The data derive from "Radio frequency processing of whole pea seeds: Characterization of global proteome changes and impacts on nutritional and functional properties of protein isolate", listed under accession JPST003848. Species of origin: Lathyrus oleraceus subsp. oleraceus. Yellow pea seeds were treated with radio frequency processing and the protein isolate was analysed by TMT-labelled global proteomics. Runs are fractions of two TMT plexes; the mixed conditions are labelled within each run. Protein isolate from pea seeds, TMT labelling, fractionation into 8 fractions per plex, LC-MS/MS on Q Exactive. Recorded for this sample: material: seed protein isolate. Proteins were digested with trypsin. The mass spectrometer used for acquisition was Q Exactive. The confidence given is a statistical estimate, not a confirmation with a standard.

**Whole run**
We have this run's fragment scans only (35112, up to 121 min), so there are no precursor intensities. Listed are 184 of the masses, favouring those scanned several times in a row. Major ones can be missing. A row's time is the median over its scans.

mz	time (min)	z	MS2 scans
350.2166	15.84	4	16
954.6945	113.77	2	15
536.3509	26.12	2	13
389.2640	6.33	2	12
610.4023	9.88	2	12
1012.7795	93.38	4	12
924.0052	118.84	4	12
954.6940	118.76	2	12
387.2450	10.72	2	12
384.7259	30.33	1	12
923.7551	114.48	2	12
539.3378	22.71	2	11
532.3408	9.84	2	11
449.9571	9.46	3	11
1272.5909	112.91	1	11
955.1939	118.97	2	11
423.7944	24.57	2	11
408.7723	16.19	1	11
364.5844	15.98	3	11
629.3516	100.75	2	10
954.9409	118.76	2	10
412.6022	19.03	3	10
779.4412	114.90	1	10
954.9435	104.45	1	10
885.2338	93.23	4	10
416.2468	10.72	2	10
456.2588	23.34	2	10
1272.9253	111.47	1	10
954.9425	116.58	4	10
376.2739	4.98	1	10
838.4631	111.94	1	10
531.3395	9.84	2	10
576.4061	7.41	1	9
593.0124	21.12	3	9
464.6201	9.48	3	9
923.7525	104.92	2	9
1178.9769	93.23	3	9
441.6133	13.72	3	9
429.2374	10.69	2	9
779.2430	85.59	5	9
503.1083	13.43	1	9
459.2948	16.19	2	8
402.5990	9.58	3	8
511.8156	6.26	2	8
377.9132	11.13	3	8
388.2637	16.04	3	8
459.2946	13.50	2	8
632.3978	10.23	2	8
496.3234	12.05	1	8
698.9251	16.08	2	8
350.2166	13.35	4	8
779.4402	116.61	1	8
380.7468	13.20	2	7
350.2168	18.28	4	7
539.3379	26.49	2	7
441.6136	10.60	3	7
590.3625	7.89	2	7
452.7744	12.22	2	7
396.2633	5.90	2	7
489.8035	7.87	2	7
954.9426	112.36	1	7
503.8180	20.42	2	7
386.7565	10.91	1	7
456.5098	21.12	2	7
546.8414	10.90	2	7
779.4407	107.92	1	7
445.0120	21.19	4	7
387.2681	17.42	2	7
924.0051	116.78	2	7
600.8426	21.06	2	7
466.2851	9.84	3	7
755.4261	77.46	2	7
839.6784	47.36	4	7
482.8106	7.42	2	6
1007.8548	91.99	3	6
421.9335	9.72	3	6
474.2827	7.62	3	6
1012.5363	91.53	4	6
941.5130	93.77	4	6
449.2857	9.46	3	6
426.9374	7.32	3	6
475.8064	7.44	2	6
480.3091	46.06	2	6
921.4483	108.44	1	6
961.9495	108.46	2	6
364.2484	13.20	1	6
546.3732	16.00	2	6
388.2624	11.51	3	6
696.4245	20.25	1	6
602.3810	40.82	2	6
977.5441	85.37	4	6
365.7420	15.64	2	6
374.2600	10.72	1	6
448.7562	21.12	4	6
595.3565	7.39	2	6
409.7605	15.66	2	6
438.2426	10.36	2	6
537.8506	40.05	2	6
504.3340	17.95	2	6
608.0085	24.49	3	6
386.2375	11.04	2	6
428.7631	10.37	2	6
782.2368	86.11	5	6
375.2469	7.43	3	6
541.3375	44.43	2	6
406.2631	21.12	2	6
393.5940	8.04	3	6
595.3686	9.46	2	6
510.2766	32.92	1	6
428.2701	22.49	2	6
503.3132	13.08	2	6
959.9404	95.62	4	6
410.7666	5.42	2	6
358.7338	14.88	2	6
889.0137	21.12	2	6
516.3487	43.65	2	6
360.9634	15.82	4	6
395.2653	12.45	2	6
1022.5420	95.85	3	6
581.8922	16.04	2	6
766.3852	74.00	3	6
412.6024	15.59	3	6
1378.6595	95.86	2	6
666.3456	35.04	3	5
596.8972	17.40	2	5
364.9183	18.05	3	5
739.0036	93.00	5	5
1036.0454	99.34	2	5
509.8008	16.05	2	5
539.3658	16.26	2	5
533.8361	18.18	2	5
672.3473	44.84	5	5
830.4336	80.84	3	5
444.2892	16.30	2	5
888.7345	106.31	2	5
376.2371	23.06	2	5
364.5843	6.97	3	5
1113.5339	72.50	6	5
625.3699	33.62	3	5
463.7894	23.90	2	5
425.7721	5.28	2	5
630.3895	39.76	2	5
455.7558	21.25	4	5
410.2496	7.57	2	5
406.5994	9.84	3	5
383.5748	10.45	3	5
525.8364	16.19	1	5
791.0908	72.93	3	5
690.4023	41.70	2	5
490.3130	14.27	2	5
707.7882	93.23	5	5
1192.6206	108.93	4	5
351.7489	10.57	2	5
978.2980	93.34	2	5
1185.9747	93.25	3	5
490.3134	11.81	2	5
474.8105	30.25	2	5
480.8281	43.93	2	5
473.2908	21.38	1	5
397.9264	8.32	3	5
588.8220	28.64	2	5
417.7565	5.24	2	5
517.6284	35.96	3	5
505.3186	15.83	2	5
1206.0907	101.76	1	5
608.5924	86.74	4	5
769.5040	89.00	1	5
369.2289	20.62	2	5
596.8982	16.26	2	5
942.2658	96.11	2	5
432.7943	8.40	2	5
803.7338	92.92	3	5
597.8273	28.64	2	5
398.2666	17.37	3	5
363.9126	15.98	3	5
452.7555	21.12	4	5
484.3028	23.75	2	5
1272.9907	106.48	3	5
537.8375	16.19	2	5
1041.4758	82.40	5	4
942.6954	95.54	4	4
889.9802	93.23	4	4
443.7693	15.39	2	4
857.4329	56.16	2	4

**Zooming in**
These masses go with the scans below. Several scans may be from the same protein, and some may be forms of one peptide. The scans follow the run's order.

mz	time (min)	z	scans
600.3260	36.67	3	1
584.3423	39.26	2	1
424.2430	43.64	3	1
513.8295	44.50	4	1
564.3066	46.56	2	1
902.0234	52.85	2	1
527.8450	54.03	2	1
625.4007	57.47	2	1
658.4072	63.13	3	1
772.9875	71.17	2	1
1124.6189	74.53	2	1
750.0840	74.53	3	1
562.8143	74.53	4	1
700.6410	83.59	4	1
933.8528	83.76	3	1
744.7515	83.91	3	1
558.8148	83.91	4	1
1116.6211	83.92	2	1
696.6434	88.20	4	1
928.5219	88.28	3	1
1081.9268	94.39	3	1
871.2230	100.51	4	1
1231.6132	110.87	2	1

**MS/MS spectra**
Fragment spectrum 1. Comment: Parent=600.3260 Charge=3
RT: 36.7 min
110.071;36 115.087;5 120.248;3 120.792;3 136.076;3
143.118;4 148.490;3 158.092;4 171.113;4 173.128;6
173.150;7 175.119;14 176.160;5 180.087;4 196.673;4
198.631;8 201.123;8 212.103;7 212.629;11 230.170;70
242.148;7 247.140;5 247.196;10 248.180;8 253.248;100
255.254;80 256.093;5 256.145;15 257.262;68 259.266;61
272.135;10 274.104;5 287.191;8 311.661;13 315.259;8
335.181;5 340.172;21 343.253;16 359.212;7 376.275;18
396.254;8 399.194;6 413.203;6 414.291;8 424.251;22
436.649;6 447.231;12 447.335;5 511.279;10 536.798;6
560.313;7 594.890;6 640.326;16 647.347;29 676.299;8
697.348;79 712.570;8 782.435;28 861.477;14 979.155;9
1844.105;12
Best match: (tmt)-GHSEGIQTLSLSANR (almost certain, 99%)
Peak annotations:
697.35,b5
230.17,intact tag
110.07,immonium H
647.35,y6
424.25,b2
340.17,b5-H2O^2
640.33,b4
256.15,b3^2
175.12,y1
861.48,y8
311.66,b4-H2O^2
447.23,y4
212.63,b2^2
272.14,y2-NH3
511.28,b3
396.25,a2
287.19,b1
560.31,y5
256.09,int SEG-H2O
274.10,int SEG
247.14,b3-H2O^2
158.09,y1-NH3

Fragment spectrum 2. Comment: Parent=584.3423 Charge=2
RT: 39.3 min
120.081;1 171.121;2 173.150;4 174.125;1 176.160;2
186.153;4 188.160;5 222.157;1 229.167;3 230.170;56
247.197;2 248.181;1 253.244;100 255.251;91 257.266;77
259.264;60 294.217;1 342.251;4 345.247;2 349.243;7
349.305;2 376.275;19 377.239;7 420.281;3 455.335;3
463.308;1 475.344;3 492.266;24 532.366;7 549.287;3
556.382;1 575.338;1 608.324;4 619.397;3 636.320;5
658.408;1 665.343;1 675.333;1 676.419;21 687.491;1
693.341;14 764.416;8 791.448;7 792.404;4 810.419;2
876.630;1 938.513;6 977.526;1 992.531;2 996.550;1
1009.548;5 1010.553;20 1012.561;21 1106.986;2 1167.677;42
Best match: (tmt)-FDGSGVK(tmt) (almost certain, 99%)
Peak annotations:
230.17,intact tag
1167.68,precursor
492.27,b2
676.42,y5
376.28,y1
693.34,b5
764.42,a6
349.24,a1
377.24,b1
791.45,y6
532.37,y3
636.32,b4
792.40,b6
608.32,a4
549.29,b3
475.34,y2
619.40,y4
665.34,a5
658.41,y5-H2O
575.34,precursor-H2O^2
675.33,b5-H2O
120.08,immonium F

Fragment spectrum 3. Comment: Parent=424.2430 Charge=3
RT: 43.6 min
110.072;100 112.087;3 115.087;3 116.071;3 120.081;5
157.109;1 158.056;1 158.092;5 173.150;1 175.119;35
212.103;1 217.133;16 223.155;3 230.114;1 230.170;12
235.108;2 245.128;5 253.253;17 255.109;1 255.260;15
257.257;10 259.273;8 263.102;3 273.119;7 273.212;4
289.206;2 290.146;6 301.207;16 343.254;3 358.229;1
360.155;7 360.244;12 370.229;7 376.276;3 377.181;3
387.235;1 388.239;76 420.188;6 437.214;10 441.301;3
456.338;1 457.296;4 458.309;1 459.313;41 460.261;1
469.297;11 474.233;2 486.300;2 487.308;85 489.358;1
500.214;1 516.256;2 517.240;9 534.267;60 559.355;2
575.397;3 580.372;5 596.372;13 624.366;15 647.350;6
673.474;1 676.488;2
Best match: (tmt)-ASVHLPFDR (almost certain, 99%)
Peak annotations:
110.07,immonium H
487.31,b3
388.24,b2
534.27,y4
459.31,a3
175.12,y1
217.13,int PF-CO
301.21,b1
624.37,b4
596.37,a4
360.24,a2
230.17,intact tag
469.30,b3-H2O
437.21,y3
517.24,y4-NH3
370.23,b2-H2O
273.12,y2-NH3
360.16,int PFD
647.35,y5
290.15,y2
420.19,y3-NH3
245.13,int PF
158.09,y1-NH3
120.08,immonium F
273.21,a1
263.10,int FD
112.09,immonium R-NH3
516.26,y4-H2O
235.11,int FD-CO
157.11,y1-H2O

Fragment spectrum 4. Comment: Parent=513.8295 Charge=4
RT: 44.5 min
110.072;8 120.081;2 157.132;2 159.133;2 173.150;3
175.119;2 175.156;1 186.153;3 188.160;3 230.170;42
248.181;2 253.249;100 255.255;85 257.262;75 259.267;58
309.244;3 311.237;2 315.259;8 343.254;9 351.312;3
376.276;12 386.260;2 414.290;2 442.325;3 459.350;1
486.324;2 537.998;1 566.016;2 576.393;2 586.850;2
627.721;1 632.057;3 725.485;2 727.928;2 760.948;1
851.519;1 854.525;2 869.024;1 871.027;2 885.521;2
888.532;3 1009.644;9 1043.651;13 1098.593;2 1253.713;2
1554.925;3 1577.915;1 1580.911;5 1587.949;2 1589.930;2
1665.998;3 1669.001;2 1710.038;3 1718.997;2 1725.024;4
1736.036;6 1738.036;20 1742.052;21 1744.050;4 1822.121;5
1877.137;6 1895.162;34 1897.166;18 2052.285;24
Best match: (tmt)-LVK(tmt)EDEFK(tmt)K(tmt) (highly likely, 90%)
Peak annotations:
230.17,intact tag
2052.29,precursor
1043.65,b5
376.28,y1
343.25,b1
1009.64,y4
315.26,a1
1710.04,y8
442.33,b2
586.85,b6^2
120.08,immonium F
1253.71,y6

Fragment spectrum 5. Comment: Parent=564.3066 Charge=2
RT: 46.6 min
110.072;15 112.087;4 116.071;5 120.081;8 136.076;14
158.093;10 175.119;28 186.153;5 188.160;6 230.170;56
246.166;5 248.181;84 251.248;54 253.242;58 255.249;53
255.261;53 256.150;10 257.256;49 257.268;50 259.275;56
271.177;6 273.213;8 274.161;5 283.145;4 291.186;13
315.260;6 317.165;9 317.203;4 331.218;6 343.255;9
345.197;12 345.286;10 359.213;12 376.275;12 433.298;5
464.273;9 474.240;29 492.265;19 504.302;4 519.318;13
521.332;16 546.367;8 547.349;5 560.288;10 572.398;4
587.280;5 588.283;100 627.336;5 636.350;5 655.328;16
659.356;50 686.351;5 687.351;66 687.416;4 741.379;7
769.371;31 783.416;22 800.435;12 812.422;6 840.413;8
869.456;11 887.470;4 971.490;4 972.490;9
Best match: (tmt)-DFYNALR (almost certain, 99%)
Peak annotations:
230.17,intact tag
769.37,b4
175.12,y1
783.42,y6
492.27,b2
655.33,b3
136.08,immonium Y
345.20,b1
158.09,y1-NH3
464.27,a2
840.41,b5
120.08,immonium F
741.38,a4
271.18,y2-NH3
627.34,a3
636.35,y5
112.09,immonium R-NH3
317.20,a1

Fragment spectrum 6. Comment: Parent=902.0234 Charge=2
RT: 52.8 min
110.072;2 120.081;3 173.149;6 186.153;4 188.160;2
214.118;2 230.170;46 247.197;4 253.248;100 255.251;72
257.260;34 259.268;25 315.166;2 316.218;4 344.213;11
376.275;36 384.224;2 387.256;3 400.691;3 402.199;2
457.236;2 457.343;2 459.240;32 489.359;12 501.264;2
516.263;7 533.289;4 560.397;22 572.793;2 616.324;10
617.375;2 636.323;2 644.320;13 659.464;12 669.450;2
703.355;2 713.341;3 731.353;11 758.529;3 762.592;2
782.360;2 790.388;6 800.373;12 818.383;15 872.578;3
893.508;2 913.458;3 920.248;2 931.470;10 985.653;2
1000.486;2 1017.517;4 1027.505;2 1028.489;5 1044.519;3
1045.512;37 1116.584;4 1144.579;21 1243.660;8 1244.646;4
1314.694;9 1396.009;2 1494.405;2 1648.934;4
Best match: (tmt)-NDGQSSLNVVAIK(tmt) (almost certain, 99%)
Peak annotations:
230.17,intact tag
1045.51,b8
376.28,y1
459.24,b2
560.40,y3
1144.58,b9
818.38,b6
644.32,b4
489.36,y2
659.46,y4
800.37,b6-H2O
344.21,b1
731.35,b5
931.47,b7
616.32,a4
1314.69,b11
516.26,b3
790.39,a6
1028.49,b8-NH3
1017.52,a8
316.22,a1
1116.58,a9
872.58,y6
758.53,y5
913.46,b7-H2O
713.34,b5-H2O
402.20,int SSLN
703.36,a5
1027.51,b8-H2O
985.65,y7
893.51,precursor-NH3^2
214.12,int NV
315.17,int SLN
384.22,int NVVA

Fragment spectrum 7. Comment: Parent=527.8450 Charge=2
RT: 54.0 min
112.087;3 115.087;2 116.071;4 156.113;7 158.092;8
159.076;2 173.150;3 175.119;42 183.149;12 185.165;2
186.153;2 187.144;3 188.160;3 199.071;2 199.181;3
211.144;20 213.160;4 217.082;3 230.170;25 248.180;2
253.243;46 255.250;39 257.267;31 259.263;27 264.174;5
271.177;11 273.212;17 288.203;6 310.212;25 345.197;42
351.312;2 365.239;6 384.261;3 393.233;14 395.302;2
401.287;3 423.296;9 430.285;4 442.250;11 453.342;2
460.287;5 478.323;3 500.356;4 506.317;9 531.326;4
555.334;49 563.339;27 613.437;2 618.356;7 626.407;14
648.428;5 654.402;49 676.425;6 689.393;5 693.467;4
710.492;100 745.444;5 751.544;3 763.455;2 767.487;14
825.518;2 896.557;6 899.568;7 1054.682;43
Best match: (tmt)-DPIVILR (almost certain, 99%)
Peak annotations:
710.49,y6
654.40,b4
555.33,b3
1054.68,precursor
175.12,y1
345.20,b1
230.17,intact tag
310.21,int PIV
211.14,int PI
626.41,a4
767.49,b5
183.15,int PI-CO
442.25,b2
271.18,y2-NH3
423.30,int PIVI
158.09,y1-NH3
288.20,y2
213.16,int IV
500.36,y4
693.47,y6-NH3
384.26,y3-NH3
112.09,immonium R-NH3
401.29,y3
613.44,y5
185.17,int IV-CO
Apparently also in the isolation window: (tmt)-YIGLSEASAATIR [z=3] - y4 460.29, b2 506.32, y5 531.33, b3 563.34, y6 618.36, b4 676.43, y7 689.39, b5 763.46

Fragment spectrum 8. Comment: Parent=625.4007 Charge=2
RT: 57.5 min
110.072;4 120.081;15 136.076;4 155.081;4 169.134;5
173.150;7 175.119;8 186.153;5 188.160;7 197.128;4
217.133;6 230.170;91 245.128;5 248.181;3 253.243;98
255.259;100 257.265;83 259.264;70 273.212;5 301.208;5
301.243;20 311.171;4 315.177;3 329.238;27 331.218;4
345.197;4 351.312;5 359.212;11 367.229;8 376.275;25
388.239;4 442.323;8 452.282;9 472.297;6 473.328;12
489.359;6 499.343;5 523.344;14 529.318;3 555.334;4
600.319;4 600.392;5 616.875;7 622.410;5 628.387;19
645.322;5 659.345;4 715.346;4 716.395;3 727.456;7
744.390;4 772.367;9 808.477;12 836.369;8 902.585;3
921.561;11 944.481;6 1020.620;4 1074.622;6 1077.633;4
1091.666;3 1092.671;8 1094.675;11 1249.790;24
Best match: (tmt)-VIGEVFK(tmt) (almost certain, 99%)
Peak annotations:
230.17,intact tag
329.24,b1
376.28,y1
1249.79,precursor
301.24,a1
628.39,b4
120.08,immonium F
523.34,y2
808.48,y5
921.56,y6
452.28,y6-H2O^2
442.32,b2
367.23,y4-H2O^2
727.46,b5
499.34,b3
622.41,y3
600.39,a4

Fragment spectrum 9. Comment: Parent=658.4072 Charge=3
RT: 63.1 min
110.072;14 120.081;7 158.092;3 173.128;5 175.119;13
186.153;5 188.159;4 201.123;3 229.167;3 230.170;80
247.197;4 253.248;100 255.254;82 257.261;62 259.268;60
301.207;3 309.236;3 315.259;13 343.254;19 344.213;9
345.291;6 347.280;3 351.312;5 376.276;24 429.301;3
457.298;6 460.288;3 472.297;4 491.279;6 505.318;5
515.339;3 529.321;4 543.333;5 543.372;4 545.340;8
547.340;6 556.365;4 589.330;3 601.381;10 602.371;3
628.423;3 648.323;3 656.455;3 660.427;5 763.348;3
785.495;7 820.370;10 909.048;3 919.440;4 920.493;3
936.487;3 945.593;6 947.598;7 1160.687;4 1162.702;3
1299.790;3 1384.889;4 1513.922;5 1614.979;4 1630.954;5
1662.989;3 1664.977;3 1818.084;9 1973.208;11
Best match: (tmt)-LLSLELK(tmt)EETAIR (highly likely, 90%)
Peak annotations:
230.17,intact tag
343.25,b1
175.12,y1
315.26,a1
1973.21,precursor
785.50,b5
1513.92,b9
1630.95,y12
543.37,b3
1384.89,b8
1614.98,b10
589.33,y5
628.42,b7^2
460.29,y4
158.09,y1-NH3
656.46,b4

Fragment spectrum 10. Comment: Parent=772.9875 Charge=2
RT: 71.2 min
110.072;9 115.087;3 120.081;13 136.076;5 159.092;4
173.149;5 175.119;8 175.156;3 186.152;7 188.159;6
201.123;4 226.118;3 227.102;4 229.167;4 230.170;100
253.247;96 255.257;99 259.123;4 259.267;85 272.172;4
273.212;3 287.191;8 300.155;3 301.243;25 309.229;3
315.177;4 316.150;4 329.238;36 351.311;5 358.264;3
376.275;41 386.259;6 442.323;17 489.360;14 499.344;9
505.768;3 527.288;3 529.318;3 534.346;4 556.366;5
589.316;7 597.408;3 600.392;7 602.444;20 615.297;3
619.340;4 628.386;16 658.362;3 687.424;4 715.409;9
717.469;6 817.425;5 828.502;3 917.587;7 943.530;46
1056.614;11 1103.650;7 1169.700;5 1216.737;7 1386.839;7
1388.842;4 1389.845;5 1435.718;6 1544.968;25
Best match: (tmt)-VLGESLDLIK(tmt) (almost certain, 99%)
Peak annotations:
230.17,intact tag
943.53,b7
376.28,y1
329.24,b1
301.24,a1
1544.97,precursor
602.44,y3
442.32,b2
628.39,b4
489.36,y2
1056.61,b8
499.34,b3
600.39,a4
1216.74,y9
917.59,y6
1103.65,y8
717.47,y4
1169.70,b9
316.15,int SLD
300.16,int LGE
828.50,b6
358.26,y1-H2O

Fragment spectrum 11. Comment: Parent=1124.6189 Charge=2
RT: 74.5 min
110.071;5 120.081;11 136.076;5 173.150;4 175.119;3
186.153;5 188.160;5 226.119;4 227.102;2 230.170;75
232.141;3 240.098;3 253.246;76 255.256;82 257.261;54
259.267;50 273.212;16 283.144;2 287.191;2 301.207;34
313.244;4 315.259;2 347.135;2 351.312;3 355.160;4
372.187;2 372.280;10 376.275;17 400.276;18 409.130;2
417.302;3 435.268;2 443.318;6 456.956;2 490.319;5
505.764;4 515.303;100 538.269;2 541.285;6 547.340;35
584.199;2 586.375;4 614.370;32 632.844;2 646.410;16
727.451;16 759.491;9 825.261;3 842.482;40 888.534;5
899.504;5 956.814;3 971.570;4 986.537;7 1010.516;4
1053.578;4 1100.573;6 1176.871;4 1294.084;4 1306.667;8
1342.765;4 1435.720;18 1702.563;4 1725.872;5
Best match: (tmt)-AVDVLDGSNIM(ox)ELVGNK(tmt) (almost certain, 99%)
Peak annotations:
515.30,b3
230.17,intact tag
842.48,b6
547.34,y3
301.21,b1
614.37,b4
400.28,b2
376.28,y1
727.45,b5
273.21,a1
646.41,y4
372.28,a2
759.49,y5
986.54,b8
1100.57,b9
899.50,b7
888.53,y6
490.32,y2
586.38,a4
971.57,y7-CH4SO
372.19,int GSNI

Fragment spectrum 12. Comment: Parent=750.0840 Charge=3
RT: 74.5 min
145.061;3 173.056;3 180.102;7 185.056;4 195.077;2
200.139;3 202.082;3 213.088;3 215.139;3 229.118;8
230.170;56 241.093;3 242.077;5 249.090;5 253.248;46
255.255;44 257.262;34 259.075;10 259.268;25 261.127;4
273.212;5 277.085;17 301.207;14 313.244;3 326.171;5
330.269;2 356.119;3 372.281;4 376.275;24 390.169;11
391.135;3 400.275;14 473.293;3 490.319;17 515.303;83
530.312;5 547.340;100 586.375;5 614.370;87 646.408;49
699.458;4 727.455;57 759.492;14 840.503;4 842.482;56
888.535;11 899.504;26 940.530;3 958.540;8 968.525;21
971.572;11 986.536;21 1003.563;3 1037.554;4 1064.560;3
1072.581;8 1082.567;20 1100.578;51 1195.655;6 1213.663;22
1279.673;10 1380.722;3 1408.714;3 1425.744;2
Same neutral mass as scan 11, in a different charge state and at about the same time. Recurring here: scan 11's b8, b9, y1, y2, y3, y4, y5 and y6.
Best match: (tmt)-AVDVLDGSNIM(ox)ELVGNK(tmt) (almost certain, 99%)
Peak annotations:
547.34,y3
614.37,b4
515.30,b3
727.46,b5
230.17,intact tag
842.48,b6
1100.58,b9
646.41,y4
899.50,b7
376.28,y1
1213.66,b10
986.54,b8
968.53,b8-H2O
1082.57,b9-H2O
277.09,int M(ox)E
490.32,y2
301.21,b1
759.49,y5
400.28,b2
390.17,int IM(ox)E
971.57,y7-CH4SO
888.54,y6
259.08,int M(ox)E-H2O
229.12,int LD
1072.58,a9
958.54,a8
1195.66,b10-H2O
249.09,int M(ox)E-CO
530.31,y3-NH3
273.21,a1
586.38,a4
372.28,a2
699.46,a5
261.13,int IM(ox)
473.29,y2-NH3
173.06,int DG
202.08,int SN
145.06,int GS
1425.74,b12-CH4SO

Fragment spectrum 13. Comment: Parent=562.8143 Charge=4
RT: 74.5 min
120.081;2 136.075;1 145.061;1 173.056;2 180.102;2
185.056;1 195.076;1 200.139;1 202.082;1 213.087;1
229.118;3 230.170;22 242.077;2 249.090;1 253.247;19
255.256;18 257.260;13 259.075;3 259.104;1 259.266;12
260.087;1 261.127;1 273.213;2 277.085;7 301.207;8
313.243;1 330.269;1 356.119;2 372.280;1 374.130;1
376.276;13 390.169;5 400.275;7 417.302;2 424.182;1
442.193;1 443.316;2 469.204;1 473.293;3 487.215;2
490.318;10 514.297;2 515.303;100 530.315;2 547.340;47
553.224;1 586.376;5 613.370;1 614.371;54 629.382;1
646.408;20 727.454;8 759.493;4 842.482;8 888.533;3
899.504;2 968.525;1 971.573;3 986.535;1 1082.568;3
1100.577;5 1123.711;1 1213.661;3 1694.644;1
The same neutral mass as scan 12, at another charge and at about the same time. Recurring here: scan 12's b9, b10, y1, y2, y3, y4, y5 and y6.
Best match: (tmt)-AVDVLDGSNIM(ox)ELVGNK(tmt) (almost certain, 99%)
Peak annotations:
515.30,b3
614.37,b4
547.34,y3
230.17,intact tag
646.41,y4
376.28,y1
490.32,y2
301.21,b1
727.45,b5
842.48,b6
400.28,b2
277.09,int M(ox)E
586.38,a4
390.17,int IM(ox)E
1100.58,b9
759.49,y5
473.29,y2-NH3
1082.57,b9-H2O
888.53,y6
229.12,int LD
971.57,y7-CH4SO
259.08,int M(ox)E-H2O
1213.66,b10
899.50,b7
273.21,a1
530.32,y3-NH3
242.08,int DGS-H2O
173.06,int DG
374.13,int DGSN
261.13,int IM(ox)
145.06,int GS
372.28,a2
259.10,int GSN
986.54,b8
249.09,int M(ox)E-CO
968.53,b8-H2O
260.09,int DGS
629.38,y4-NH3
202.08,int SN

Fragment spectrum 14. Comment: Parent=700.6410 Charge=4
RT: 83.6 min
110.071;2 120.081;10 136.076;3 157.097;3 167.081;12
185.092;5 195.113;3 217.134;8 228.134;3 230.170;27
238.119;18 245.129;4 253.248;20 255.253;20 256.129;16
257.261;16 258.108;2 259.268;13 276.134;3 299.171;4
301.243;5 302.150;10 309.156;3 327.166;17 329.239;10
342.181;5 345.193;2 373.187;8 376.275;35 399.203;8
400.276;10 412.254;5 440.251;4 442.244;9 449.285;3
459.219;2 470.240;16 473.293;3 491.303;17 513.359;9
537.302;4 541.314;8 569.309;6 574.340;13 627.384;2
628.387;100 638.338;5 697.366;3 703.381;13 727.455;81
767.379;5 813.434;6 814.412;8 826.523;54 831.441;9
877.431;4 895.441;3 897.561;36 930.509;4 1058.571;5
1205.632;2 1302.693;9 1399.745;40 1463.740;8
Best match: (tmt)-VALDVVAPSAALPPFGAVQEM(ox)DK(tmt) (almost certain, 99%)
Peak annotations:
628.39,b4
727.46,b5
826.52,b6
1399.75,y11-CH4SO
897.56,b7
376.28,y1
230.17,intact tag
238.12,int APS-H2O
491.30,y2
327.17,int APSA
470.24,int PPFGA
256.13,int APS
574.34,y3-CH4SO
703.38,y4-CH4SO
167.08,int PS-H2O
329.24,b1
400.28,b2
302.15,int PFG
120.08,immonium F
831.44,y5-CH4SO
513.36,b3
1302.69,y10-CH4SO
399.20,int PPFG
373.19,int PFGA
217.13,int PF-CO
1463.74,y11
569.31,int PPFGAV
185.09,int PS
767.38,y4
638.34,y3
342.18,int PPF
301.24,a1
1058.57,y8-CH4SO
299.17,int AVQ
930.51,y6-CH4SO
245.13,int PF
877.43,y5-H2O
537.30,int PSAALP
440.25,int PSAAL
157.10,int PS-CO
473.29,y2-H2O
195.11,int PP
895.44,y5
228.13,int VQ
276.13,int FGA
1205.63,y9-CH4SO
258.11,int QE

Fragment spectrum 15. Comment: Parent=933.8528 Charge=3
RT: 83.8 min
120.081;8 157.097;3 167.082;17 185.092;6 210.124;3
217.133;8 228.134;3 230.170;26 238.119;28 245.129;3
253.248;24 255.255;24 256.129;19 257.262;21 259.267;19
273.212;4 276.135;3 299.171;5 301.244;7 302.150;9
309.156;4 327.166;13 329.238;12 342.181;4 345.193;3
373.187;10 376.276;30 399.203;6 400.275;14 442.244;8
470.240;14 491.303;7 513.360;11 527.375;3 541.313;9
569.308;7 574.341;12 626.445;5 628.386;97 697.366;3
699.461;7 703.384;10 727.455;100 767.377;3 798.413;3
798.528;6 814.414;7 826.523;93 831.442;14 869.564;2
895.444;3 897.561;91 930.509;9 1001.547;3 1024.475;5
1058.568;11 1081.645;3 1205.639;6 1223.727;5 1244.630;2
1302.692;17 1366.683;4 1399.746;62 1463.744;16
Same neutral mass as scan 14, at another charge and at about the same time. Shared peaks include that scan's b5, b6, b7, y1, y2, y4, y5 and y11.
Best match: (tmt)-VALDVVAPSAALPPFGAVQEM(ox)DK(tmt) (almost certain, 99%)
Peak annotations:
727.46,b5
628.39,b4
826.52,b6
897.56,b7
1399.75,y11-CH4SO
376.28,y1
238.12,int APS-H2O
230.17,intact tag
256.13,int APS
167.08,int PS-H2O
1302.69,y10-CH4SO
1463.74,y11
400.28,b2
831.44,y5-CH4SO
470.24,int PPFGA
327.17,int APSA
329.24,b1
574.34,y3-CH4SO
1058.57,y8-CH4SO
513.36,b3
373.19,int PFGA
703.38,y4-CH4SO
930.51,y6-CH4SO
302.15,int PFG
120.08,immonium F
217.13,int PF-CO
699.46,a5
491.30,y2
301.24,a1
569.31,int PPFGAV
399.20,int PPFG
185.09,int PS
798.53,a6
1205.64,y9-CH4SO
299.17,int AVQ
1223.73,b11
342.18,int PPF
1366.68,y10
1001.55,y7-CH4SO
157.10,int PS-CO
245.13,int PF
228.13,int VQ
276.14,int FGA
895.44,y5
1081.65,b9
767.38,y4
869.56,a7

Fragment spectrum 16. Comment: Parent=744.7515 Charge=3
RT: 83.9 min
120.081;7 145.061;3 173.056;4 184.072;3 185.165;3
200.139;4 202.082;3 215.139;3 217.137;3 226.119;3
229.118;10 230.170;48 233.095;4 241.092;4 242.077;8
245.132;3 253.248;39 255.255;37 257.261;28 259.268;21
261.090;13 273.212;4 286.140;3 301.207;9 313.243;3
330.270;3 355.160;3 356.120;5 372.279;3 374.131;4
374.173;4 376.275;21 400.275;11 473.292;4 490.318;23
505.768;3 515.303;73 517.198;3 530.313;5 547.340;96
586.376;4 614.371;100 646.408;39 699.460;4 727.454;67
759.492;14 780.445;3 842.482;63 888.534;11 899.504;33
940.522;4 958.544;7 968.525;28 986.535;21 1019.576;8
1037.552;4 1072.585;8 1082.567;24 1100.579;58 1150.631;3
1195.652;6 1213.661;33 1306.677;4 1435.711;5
Relative to scan 11, the neutral mass is about 15.99 Da lighter. Recurring here: that scan's b8, b9, y1, y2, y3, y4, y5 and y6.
Best match: (tmt)-AVDVLDGSNIMELVGNK(tmt) (almost certain, 99%)
Peak annotations:
614.37,b4
547.34,y3
515.30,b3
727.45,b5
842.48,b6
1100.58,b9
230.17,intact tag
646.41,y4
899.50,b7
1213.66,b10
968.53,b8-H2O
1082.57,b9-H2O
490.32,y2
376.28,y1
986.54,b8
759.49,y5
261.09,int ME
888.53,y6
400.28,b2
229.12,int LD
301.21,b1
1072.59,a9
1019.58,y7
958.54,a8
1195.65,b10-H2O
530.31,y3-NH3
233.10,int ME-CO
374.17,int IME
473.29,y2-NH3
586.38,a4
173.06,int DG
374.13,int DGSN
699.46,a5
273.21,a1
372.28,a2
202.08,int SN
217.14,int IM-CO
145.06,int GS
286.14,int LDG
245.13,int IM
184.07,int SN-H2O

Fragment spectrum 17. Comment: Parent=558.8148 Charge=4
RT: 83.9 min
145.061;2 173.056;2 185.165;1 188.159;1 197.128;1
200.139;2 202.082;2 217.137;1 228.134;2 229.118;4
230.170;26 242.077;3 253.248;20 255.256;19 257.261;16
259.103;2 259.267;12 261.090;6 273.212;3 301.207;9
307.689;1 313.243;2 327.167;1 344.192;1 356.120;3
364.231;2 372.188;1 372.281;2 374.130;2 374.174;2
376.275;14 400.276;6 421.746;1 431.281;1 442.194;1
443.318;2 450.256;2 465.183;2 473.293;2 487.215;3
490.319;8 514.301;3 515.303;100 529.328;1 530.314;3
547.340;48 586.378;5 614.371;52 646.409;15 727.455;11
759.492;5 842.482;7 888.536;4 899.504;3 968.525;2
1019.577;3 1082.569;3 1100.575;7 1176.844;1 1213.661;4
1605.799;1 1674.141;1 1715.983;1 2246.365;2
Same neutral mass as scan 16, at another charge and at about the same time. Shared peaks include scan 16's b10, y1, y2, y3, y4, y5, y6 and y7.
Best match: (tmt)-AVDVLDGSNIMELVGNK(tmt) (almost certain, 99%)
Peak annotations:
515.30,b3
614.37,b4
547.34,y3
230.17,intact tag
646.41,y4
376.28,y1
727.46,b5
301.21,b1
490.32,y2
842.48,b6
1100.58,b9
261.09,int ME
400.28,b2
586.38,a4
759.49,y5
1213.66,b10
229.12,int LD
888.54,y6
1019.58,y7
899.50,b7
530.31,y3-NH3
273.21,a1
1082.57,b9-H2O
228.13,int NI
374.17,int IME
200.14,int NI-CO
173.06,int DG
374.13,int DGSN
968.53,b8-H2O
473.29,y2-NH3
202.08,int SN
145.06,int GS
259.10,int GSN
372.28,a2
372.19,int GSNI
529.33,y3-H2O

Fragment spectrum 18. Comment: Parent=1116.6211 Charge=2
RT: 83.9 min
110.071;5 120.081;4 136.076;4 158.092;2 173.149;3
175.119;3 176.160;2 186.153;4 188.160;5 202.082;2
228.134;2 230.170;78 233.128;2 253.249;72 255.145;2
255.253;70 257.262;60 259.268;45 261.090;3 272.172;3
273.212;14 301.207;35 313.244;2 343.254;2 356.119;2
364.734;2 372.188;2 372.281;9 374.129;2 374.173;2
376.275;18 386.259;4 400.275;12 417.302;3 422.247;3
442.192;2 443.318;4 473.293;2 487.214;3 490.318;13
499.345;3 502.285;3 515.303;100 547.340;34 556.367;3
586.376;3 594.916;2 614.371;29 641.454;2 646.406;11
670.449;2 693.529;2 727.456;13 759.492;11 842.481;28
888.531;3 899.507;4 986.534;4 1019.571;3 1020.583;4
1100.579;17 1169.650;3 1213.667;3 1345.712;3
The same neutral mass as scan 17, at another charge and at about the same time. Shared peaks include that scan's b10, y1, y2, y3, y4, y5, y6 and y7.
Best match: (tmt)-AVDVLDGSNIMELVGNK(tmt) (almost certain, 99%)
Peak annotations:
515.30,b3
230.17,intact tag
301.21,b1
547.34,y3
614.37,b4
842.48,b6
376.28,y1
1100.58,b9
273.21,a1
490.32,y2
727.46,b5
400.28,b2
646.41,y4
759.49,y5
372.28,a2
1020.58,y7 iso1
899.51,b7
986.53,b8
1019.57,y7
1213.67,b10
586.38,a4
888.53,y6
261.09,int ME
473.29,y2-NH3
202.08,int SN
374.17,int IME
228.13,int NI
372.19,int GSNI
374.13,int DGSN

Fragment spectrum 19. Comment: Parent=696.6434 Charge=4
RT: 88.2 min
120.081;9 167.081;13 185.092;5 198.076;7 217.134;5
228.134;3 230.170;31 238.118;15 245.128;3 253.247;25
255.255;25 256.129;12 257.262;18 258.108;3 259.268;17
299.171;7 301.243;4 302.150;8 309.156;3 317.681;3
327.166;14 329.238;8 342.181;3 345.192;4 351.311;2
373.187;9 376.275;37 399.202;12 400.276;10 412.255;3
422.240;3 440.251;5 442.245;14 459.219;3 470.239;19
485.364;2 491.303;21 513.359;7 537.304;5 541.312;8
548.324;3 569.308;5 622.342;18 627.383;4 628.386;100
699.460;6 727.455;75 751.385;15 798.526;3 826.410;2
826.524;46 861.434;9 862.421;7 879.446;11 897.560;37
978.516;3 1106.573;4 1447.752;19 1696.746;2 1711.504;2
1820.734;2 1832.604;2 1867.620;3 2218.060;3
Relative to scan 14, the neutral mass is about 15.99 Da lighter. Recurring here: scan 14's b2, b3, b4, b5, b6, b7, y1 and y2. Shifted by that mass: that scan's y3 to 622.34, y4 to 751.39, y5 to 879.45, y11 to 1447.75.
Best match: (tmt)-VALDVVAPSAALPPFGAVQEMDK(tmt) (almost certain, 99%)
Peak annotations:
628.39,b4
727.46,b5
826.52,b6
897.56,b7
376.28,y1
230.17,intact tag
491.30,y2
1447.75,y11
470.24,int PPFGA
622.34,y3
238.12,int APS-H2O
751.39,y4
327.17,int APSA
167.08,int PS-H2O
256.13,int APS
399.20,int PPFG
879.45,y5
400.28,b2
120.08,immonium F
373.19,int PFGA
861.43,y5-H2O
329.24,b1
302.15,int PFG
299.17,int AVQ
513.36,b3
862.42,y5-NH3
699.46,a5
569.31,int PPFGAV
217.13,int PF-CO
185.09,int PS
537.30,int PSAALP
440.25,int PSAAL
301.24,a1
1106.57,y8
245.13,int PF
258.11,int QE
342.18,int PPF
798.53,a6
228.13,int VQ
978.52,y6
485.36,a3

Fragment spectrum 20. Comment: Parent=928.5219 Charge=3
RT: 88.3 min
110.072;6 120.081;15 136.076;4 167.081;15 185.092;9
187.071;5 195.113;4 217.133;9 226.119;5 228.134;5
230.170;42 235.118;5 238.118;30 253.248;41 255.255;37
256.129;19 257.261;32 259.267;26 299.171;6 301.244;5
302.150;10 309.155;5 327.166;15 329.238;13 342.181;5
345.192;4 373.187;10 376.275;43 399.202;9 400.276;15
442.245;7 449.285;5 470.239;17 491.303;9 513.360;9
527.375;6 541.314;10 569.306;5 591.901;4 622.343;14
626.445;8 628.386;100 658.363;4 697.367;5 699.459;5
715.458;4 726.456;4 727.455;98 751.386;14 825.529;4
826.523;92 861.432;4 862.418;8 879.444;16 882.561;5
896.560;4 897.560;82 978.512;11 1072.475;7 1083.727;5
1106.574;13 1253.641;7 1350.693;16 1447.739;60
Same neutral mass as scan 19, at another charge and at about the same time. The peaks in common include that scan's y1, y2, y3, y4, y5, y6, y8 and y11.
Best match: (tmt)-VALDVVAPSAALPPFGAVQEMDK(tmt) (almost certain, 99%)
Peak annotations:
628.39,b4
727.46,b5
826.52,b6
897.56,b7
1447.74,y11
376.28,y1
230.17,intact tag
238.12,int APS-H2O
256.13,int APS
470.24,int PPFGA
879.44,y5
1350.69,y10
120.08,immonium F
327.17,int APSA
167.08,int PS-H2O
400.28,b2
622.34,y3
751.39,y4
1106.57,y8
329.24,b1
978.51,y6
302.15,int PFG
373.19,int PFGA
513.36,b3
491.30,y2
185.09,int PS
399.20,int PPFG
862.42,y5-NH3
1253.64,y9
299.17,int AVQ
699.46,a5
569.31,int PPFGAV
301.24,a1
228.13,int VQ
342.18,int PPF
861.43,y5-H2O
195.11,int PP

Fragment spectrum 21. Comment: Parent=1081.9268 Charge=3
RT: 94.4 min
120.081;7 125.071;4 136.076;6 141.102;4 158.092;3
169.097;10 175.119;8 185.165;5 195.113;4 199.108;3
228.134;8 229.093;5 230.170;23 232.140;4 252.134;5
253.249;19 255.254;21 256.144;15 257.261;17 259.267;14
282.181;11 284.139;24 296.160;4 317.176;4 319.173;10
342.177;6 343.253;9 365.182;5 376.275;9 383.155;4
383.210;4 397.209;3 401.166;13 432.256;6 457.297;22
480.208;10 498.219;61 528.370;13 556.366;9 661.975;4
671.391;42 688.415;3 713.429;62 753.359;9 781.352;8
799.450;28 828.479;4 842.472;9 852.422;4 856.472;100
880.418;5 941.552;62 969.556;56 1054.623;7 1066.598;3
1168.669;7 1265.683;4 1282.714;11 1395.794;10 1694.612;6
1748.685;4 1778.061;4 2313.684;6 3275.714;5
Best match: (tmt)-LNVDQGIPPTSDPWVINNIVEPALLSGR (almost certain, 99%)
Peak annotations:
856.47,b6
713.43,y7
498.22,int PPTSD
969.56,b7
671.39,b4
799.45,b5
284.14,int PW
230.17,intact tag
457.30,b2
256.14,int PW-CO
401.17,int PTSD
528.37,a3
282.18,int PAL
1282.71,y12
1395.79,y13
319.17,y3
169.10,int PA
556.37,b3
343.25,b1
842.47,y8
175.12,y1
228.13,int IN
1168.67,y11
1054.62,y10
342.18,int INN
432.26,y4
229.09,int NN
296.16,int PPT
828.48,a6
232.14,y2
1265.68,y12-NH3
383.21,int PWV
141.10,int PA-CO
195.11,int PP
199.11,int PT
397.21,int VEPA
158.09,y1-NH3

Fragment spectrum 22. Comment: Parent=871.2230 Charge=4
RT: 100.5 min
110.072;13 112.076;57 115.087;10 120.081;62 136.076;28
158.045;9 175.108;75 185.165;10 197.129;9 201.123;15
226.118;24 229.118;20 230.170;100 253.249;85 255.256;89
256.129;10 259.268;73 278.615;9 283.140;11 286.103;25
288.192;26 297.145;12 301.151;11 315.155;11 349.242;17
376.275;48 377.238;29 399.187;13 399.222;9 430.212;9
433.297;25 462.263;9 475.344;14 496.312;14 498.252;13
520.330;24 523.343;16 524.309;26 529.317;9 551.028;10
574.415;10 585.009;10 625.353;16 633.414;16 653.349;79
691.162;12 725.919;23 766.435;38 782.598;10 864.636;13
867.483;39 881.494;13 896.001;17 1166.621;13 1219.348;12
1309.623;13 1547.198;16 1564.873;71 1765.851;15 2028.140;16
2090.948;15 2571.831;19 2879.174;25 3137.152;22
Best match: no peptide assigned

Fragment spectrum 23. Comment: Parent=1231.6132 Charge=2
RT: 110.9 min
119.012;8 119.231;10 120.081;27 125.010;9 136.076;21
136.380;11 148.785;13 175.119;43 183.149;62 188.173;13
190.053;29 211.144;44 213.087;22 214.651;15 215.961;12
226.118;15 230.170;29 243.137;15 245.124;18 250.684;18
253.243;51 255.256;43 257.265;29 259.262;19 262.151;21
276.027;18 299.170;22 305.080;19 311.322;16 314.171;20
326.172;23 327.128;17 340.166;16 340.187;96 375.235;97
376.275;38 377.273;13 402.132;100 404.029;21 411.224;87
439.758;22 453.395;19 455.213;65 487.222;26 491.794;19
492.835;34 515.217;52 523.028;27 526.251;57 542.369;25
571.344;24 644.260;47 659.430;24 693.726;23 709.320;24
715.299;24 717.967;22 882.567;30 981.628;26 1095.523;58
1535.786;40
Best match: (ac)-M(ox)DPLEAIVAQIQGLSSSSSDISR (almost certain, 99%)
Peak annotations:
402.13,b3
375.24,y3
340.19,int PLE
411.22,int PLEA
455.21,int DPLE
1095.52,y11
515.22,b4
644.26,b5
175.12,y1
190.05,b1
487.22,a4
715.30,b6
326.17,int DPL
299.17,int VAQ
262.15,y2
314.17,int LEA
305.08,b2
245.12,y2-NH3

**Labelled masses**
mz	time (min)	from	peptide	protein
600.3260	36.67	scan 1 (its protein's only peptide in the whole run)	(tmt)-GHSEGIQTLSLSANR	Angio-associated migratory cell protein (A0A9D5A5C9) (rests on one peptide)
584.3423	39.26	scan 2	(tmt)-FDGSGVK(tmt)	EF-hand domain-containing protein (A0A9D4VT33)
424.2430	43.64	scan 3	(tmt)-ASVHLPFDR	Translocon-associated protein subunit alpha (A0A9D4WGH5)
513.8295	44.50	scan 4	(tmt)-LVK(tmt)EDEFK(tmt)K(tmt)	EF-hand domain-containing protein (A0A9D4VT33)
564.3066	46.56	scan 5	(tmt)-DFYNALR	glutathione transferase (A0A9D4W5S9)
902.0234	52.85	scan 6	(tmt)-NDGQSSLNVVAIK(tmt)	Translocon-associated protein subunit alpha (A0A9D4WGH5)
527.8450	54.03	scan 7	(tmt)-DPIVILR	EF-hand domain-containing protein (A0A9D4VT33)
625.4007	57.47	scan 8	(tmt)-VIGEVFK(tmt)	EF-hand domain-containing protein (A0A9D4VT33)
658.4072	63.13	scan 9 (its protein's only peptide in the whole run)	(tmt)-LLSLELK(tmt)EETAIR	Reticulon-like protein (A0A9D5B868) (rests on one peptide)
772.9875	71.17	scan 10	(tmt)-VLGESLDLIK(tmt)	glutathione transferase (A0A9D4W5S9)
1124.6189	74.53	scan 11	(tmt)-AVDVLDGSNIM(ox)ELVGNK(tmt)	EF-hand domain-containing protein (A0A9D4VT33)
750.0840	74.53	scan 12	(tmt)-AVDVLDGSNIM(ox)ELVGNK(tmt)	EF-hand domain-containing protein (A0A9D4VT33)
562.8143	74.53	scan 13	(tmt)-AVDVLDGSNIM(ox)ELVGNK(tmt)	EF-hand domain-containing protein (A0A9D4VT33)
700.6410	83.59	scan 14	(tmt)-VALDVVAPSAALPPFGAVQEM(ox)DK(tmt)	EF-hand domain-containing protein (A0A9D4VT33)
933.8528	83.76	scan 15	(tmt)-VALDVVAPSAALPPFGAVQEM(ox)DK(tmt)	EF-hand domain-containing protein (A0A9D4VT33)
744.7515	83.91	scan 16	(tmt)-AVDVLDGSNIMELVGNK(tmt)	EF-hand domain-containing protein (A0A9D4VT33)
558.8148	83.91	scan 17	(tmt)-AVDVLDGSNIMELVGNK(tmt)	EF-hand domain-containing protein (A0A9D4VT33)
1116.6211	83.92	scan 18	(tmt)-AVDVLDGSNIMELVGNK(tmt)	EF-hand domain-containing protein (A0A9D4VT33)
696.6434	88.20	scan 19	(tmt)-VALDVVAPSAALPPFGAVQEMDK(tmt)	EF-hand domain-containing protein (A0A9D4VT33)
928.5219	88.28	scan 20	(tmt)-VALDVVAPSAALPPFGAVQEMDK(tmt)	EF-hand domain-containing protein (A0A9D4VT33)
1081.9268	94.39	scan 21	(tmt)-LNVDQGIPPTSDPWVINNIVEPALLSGR	EF-hand domain-containing protein (A0A9D4VT33)
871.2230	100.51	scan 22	unknown	-
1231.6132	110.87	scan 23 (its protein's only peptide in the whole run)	(ac)-M(ox)DPLEAIVAQIQGLSSSSSDISR	COP9 signalosome complex subunit 3 (A0A9D5BGX5) (rests on one peptide)

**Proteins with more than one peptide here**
- Scans 2, 4, 7, 8, 11, 12, 13, 14, 15, 16, 17, 18, 19, 20 and 21: 7 peptides of EF-hand domain-containing protein (KIW84_074077, A0A9D4VT33). These scans cover residues 8-24, 115-121, 165-192, 234-240, 275-304 and 313-321 of its 369 residues.
- Scans 3 and 6: 2 peptides of Translocon-associated protein subunit alpha (KIW84_050079, A0A9D4WGH5). These scans cover residues 94-115 of its 257 residues.
- Scans 5 and 10: 2 peptides of glutathione transferase (KIW84_061882, A0A9D4W5S9). These scans cover residues 88-97 and 132-138 of its 237 residues.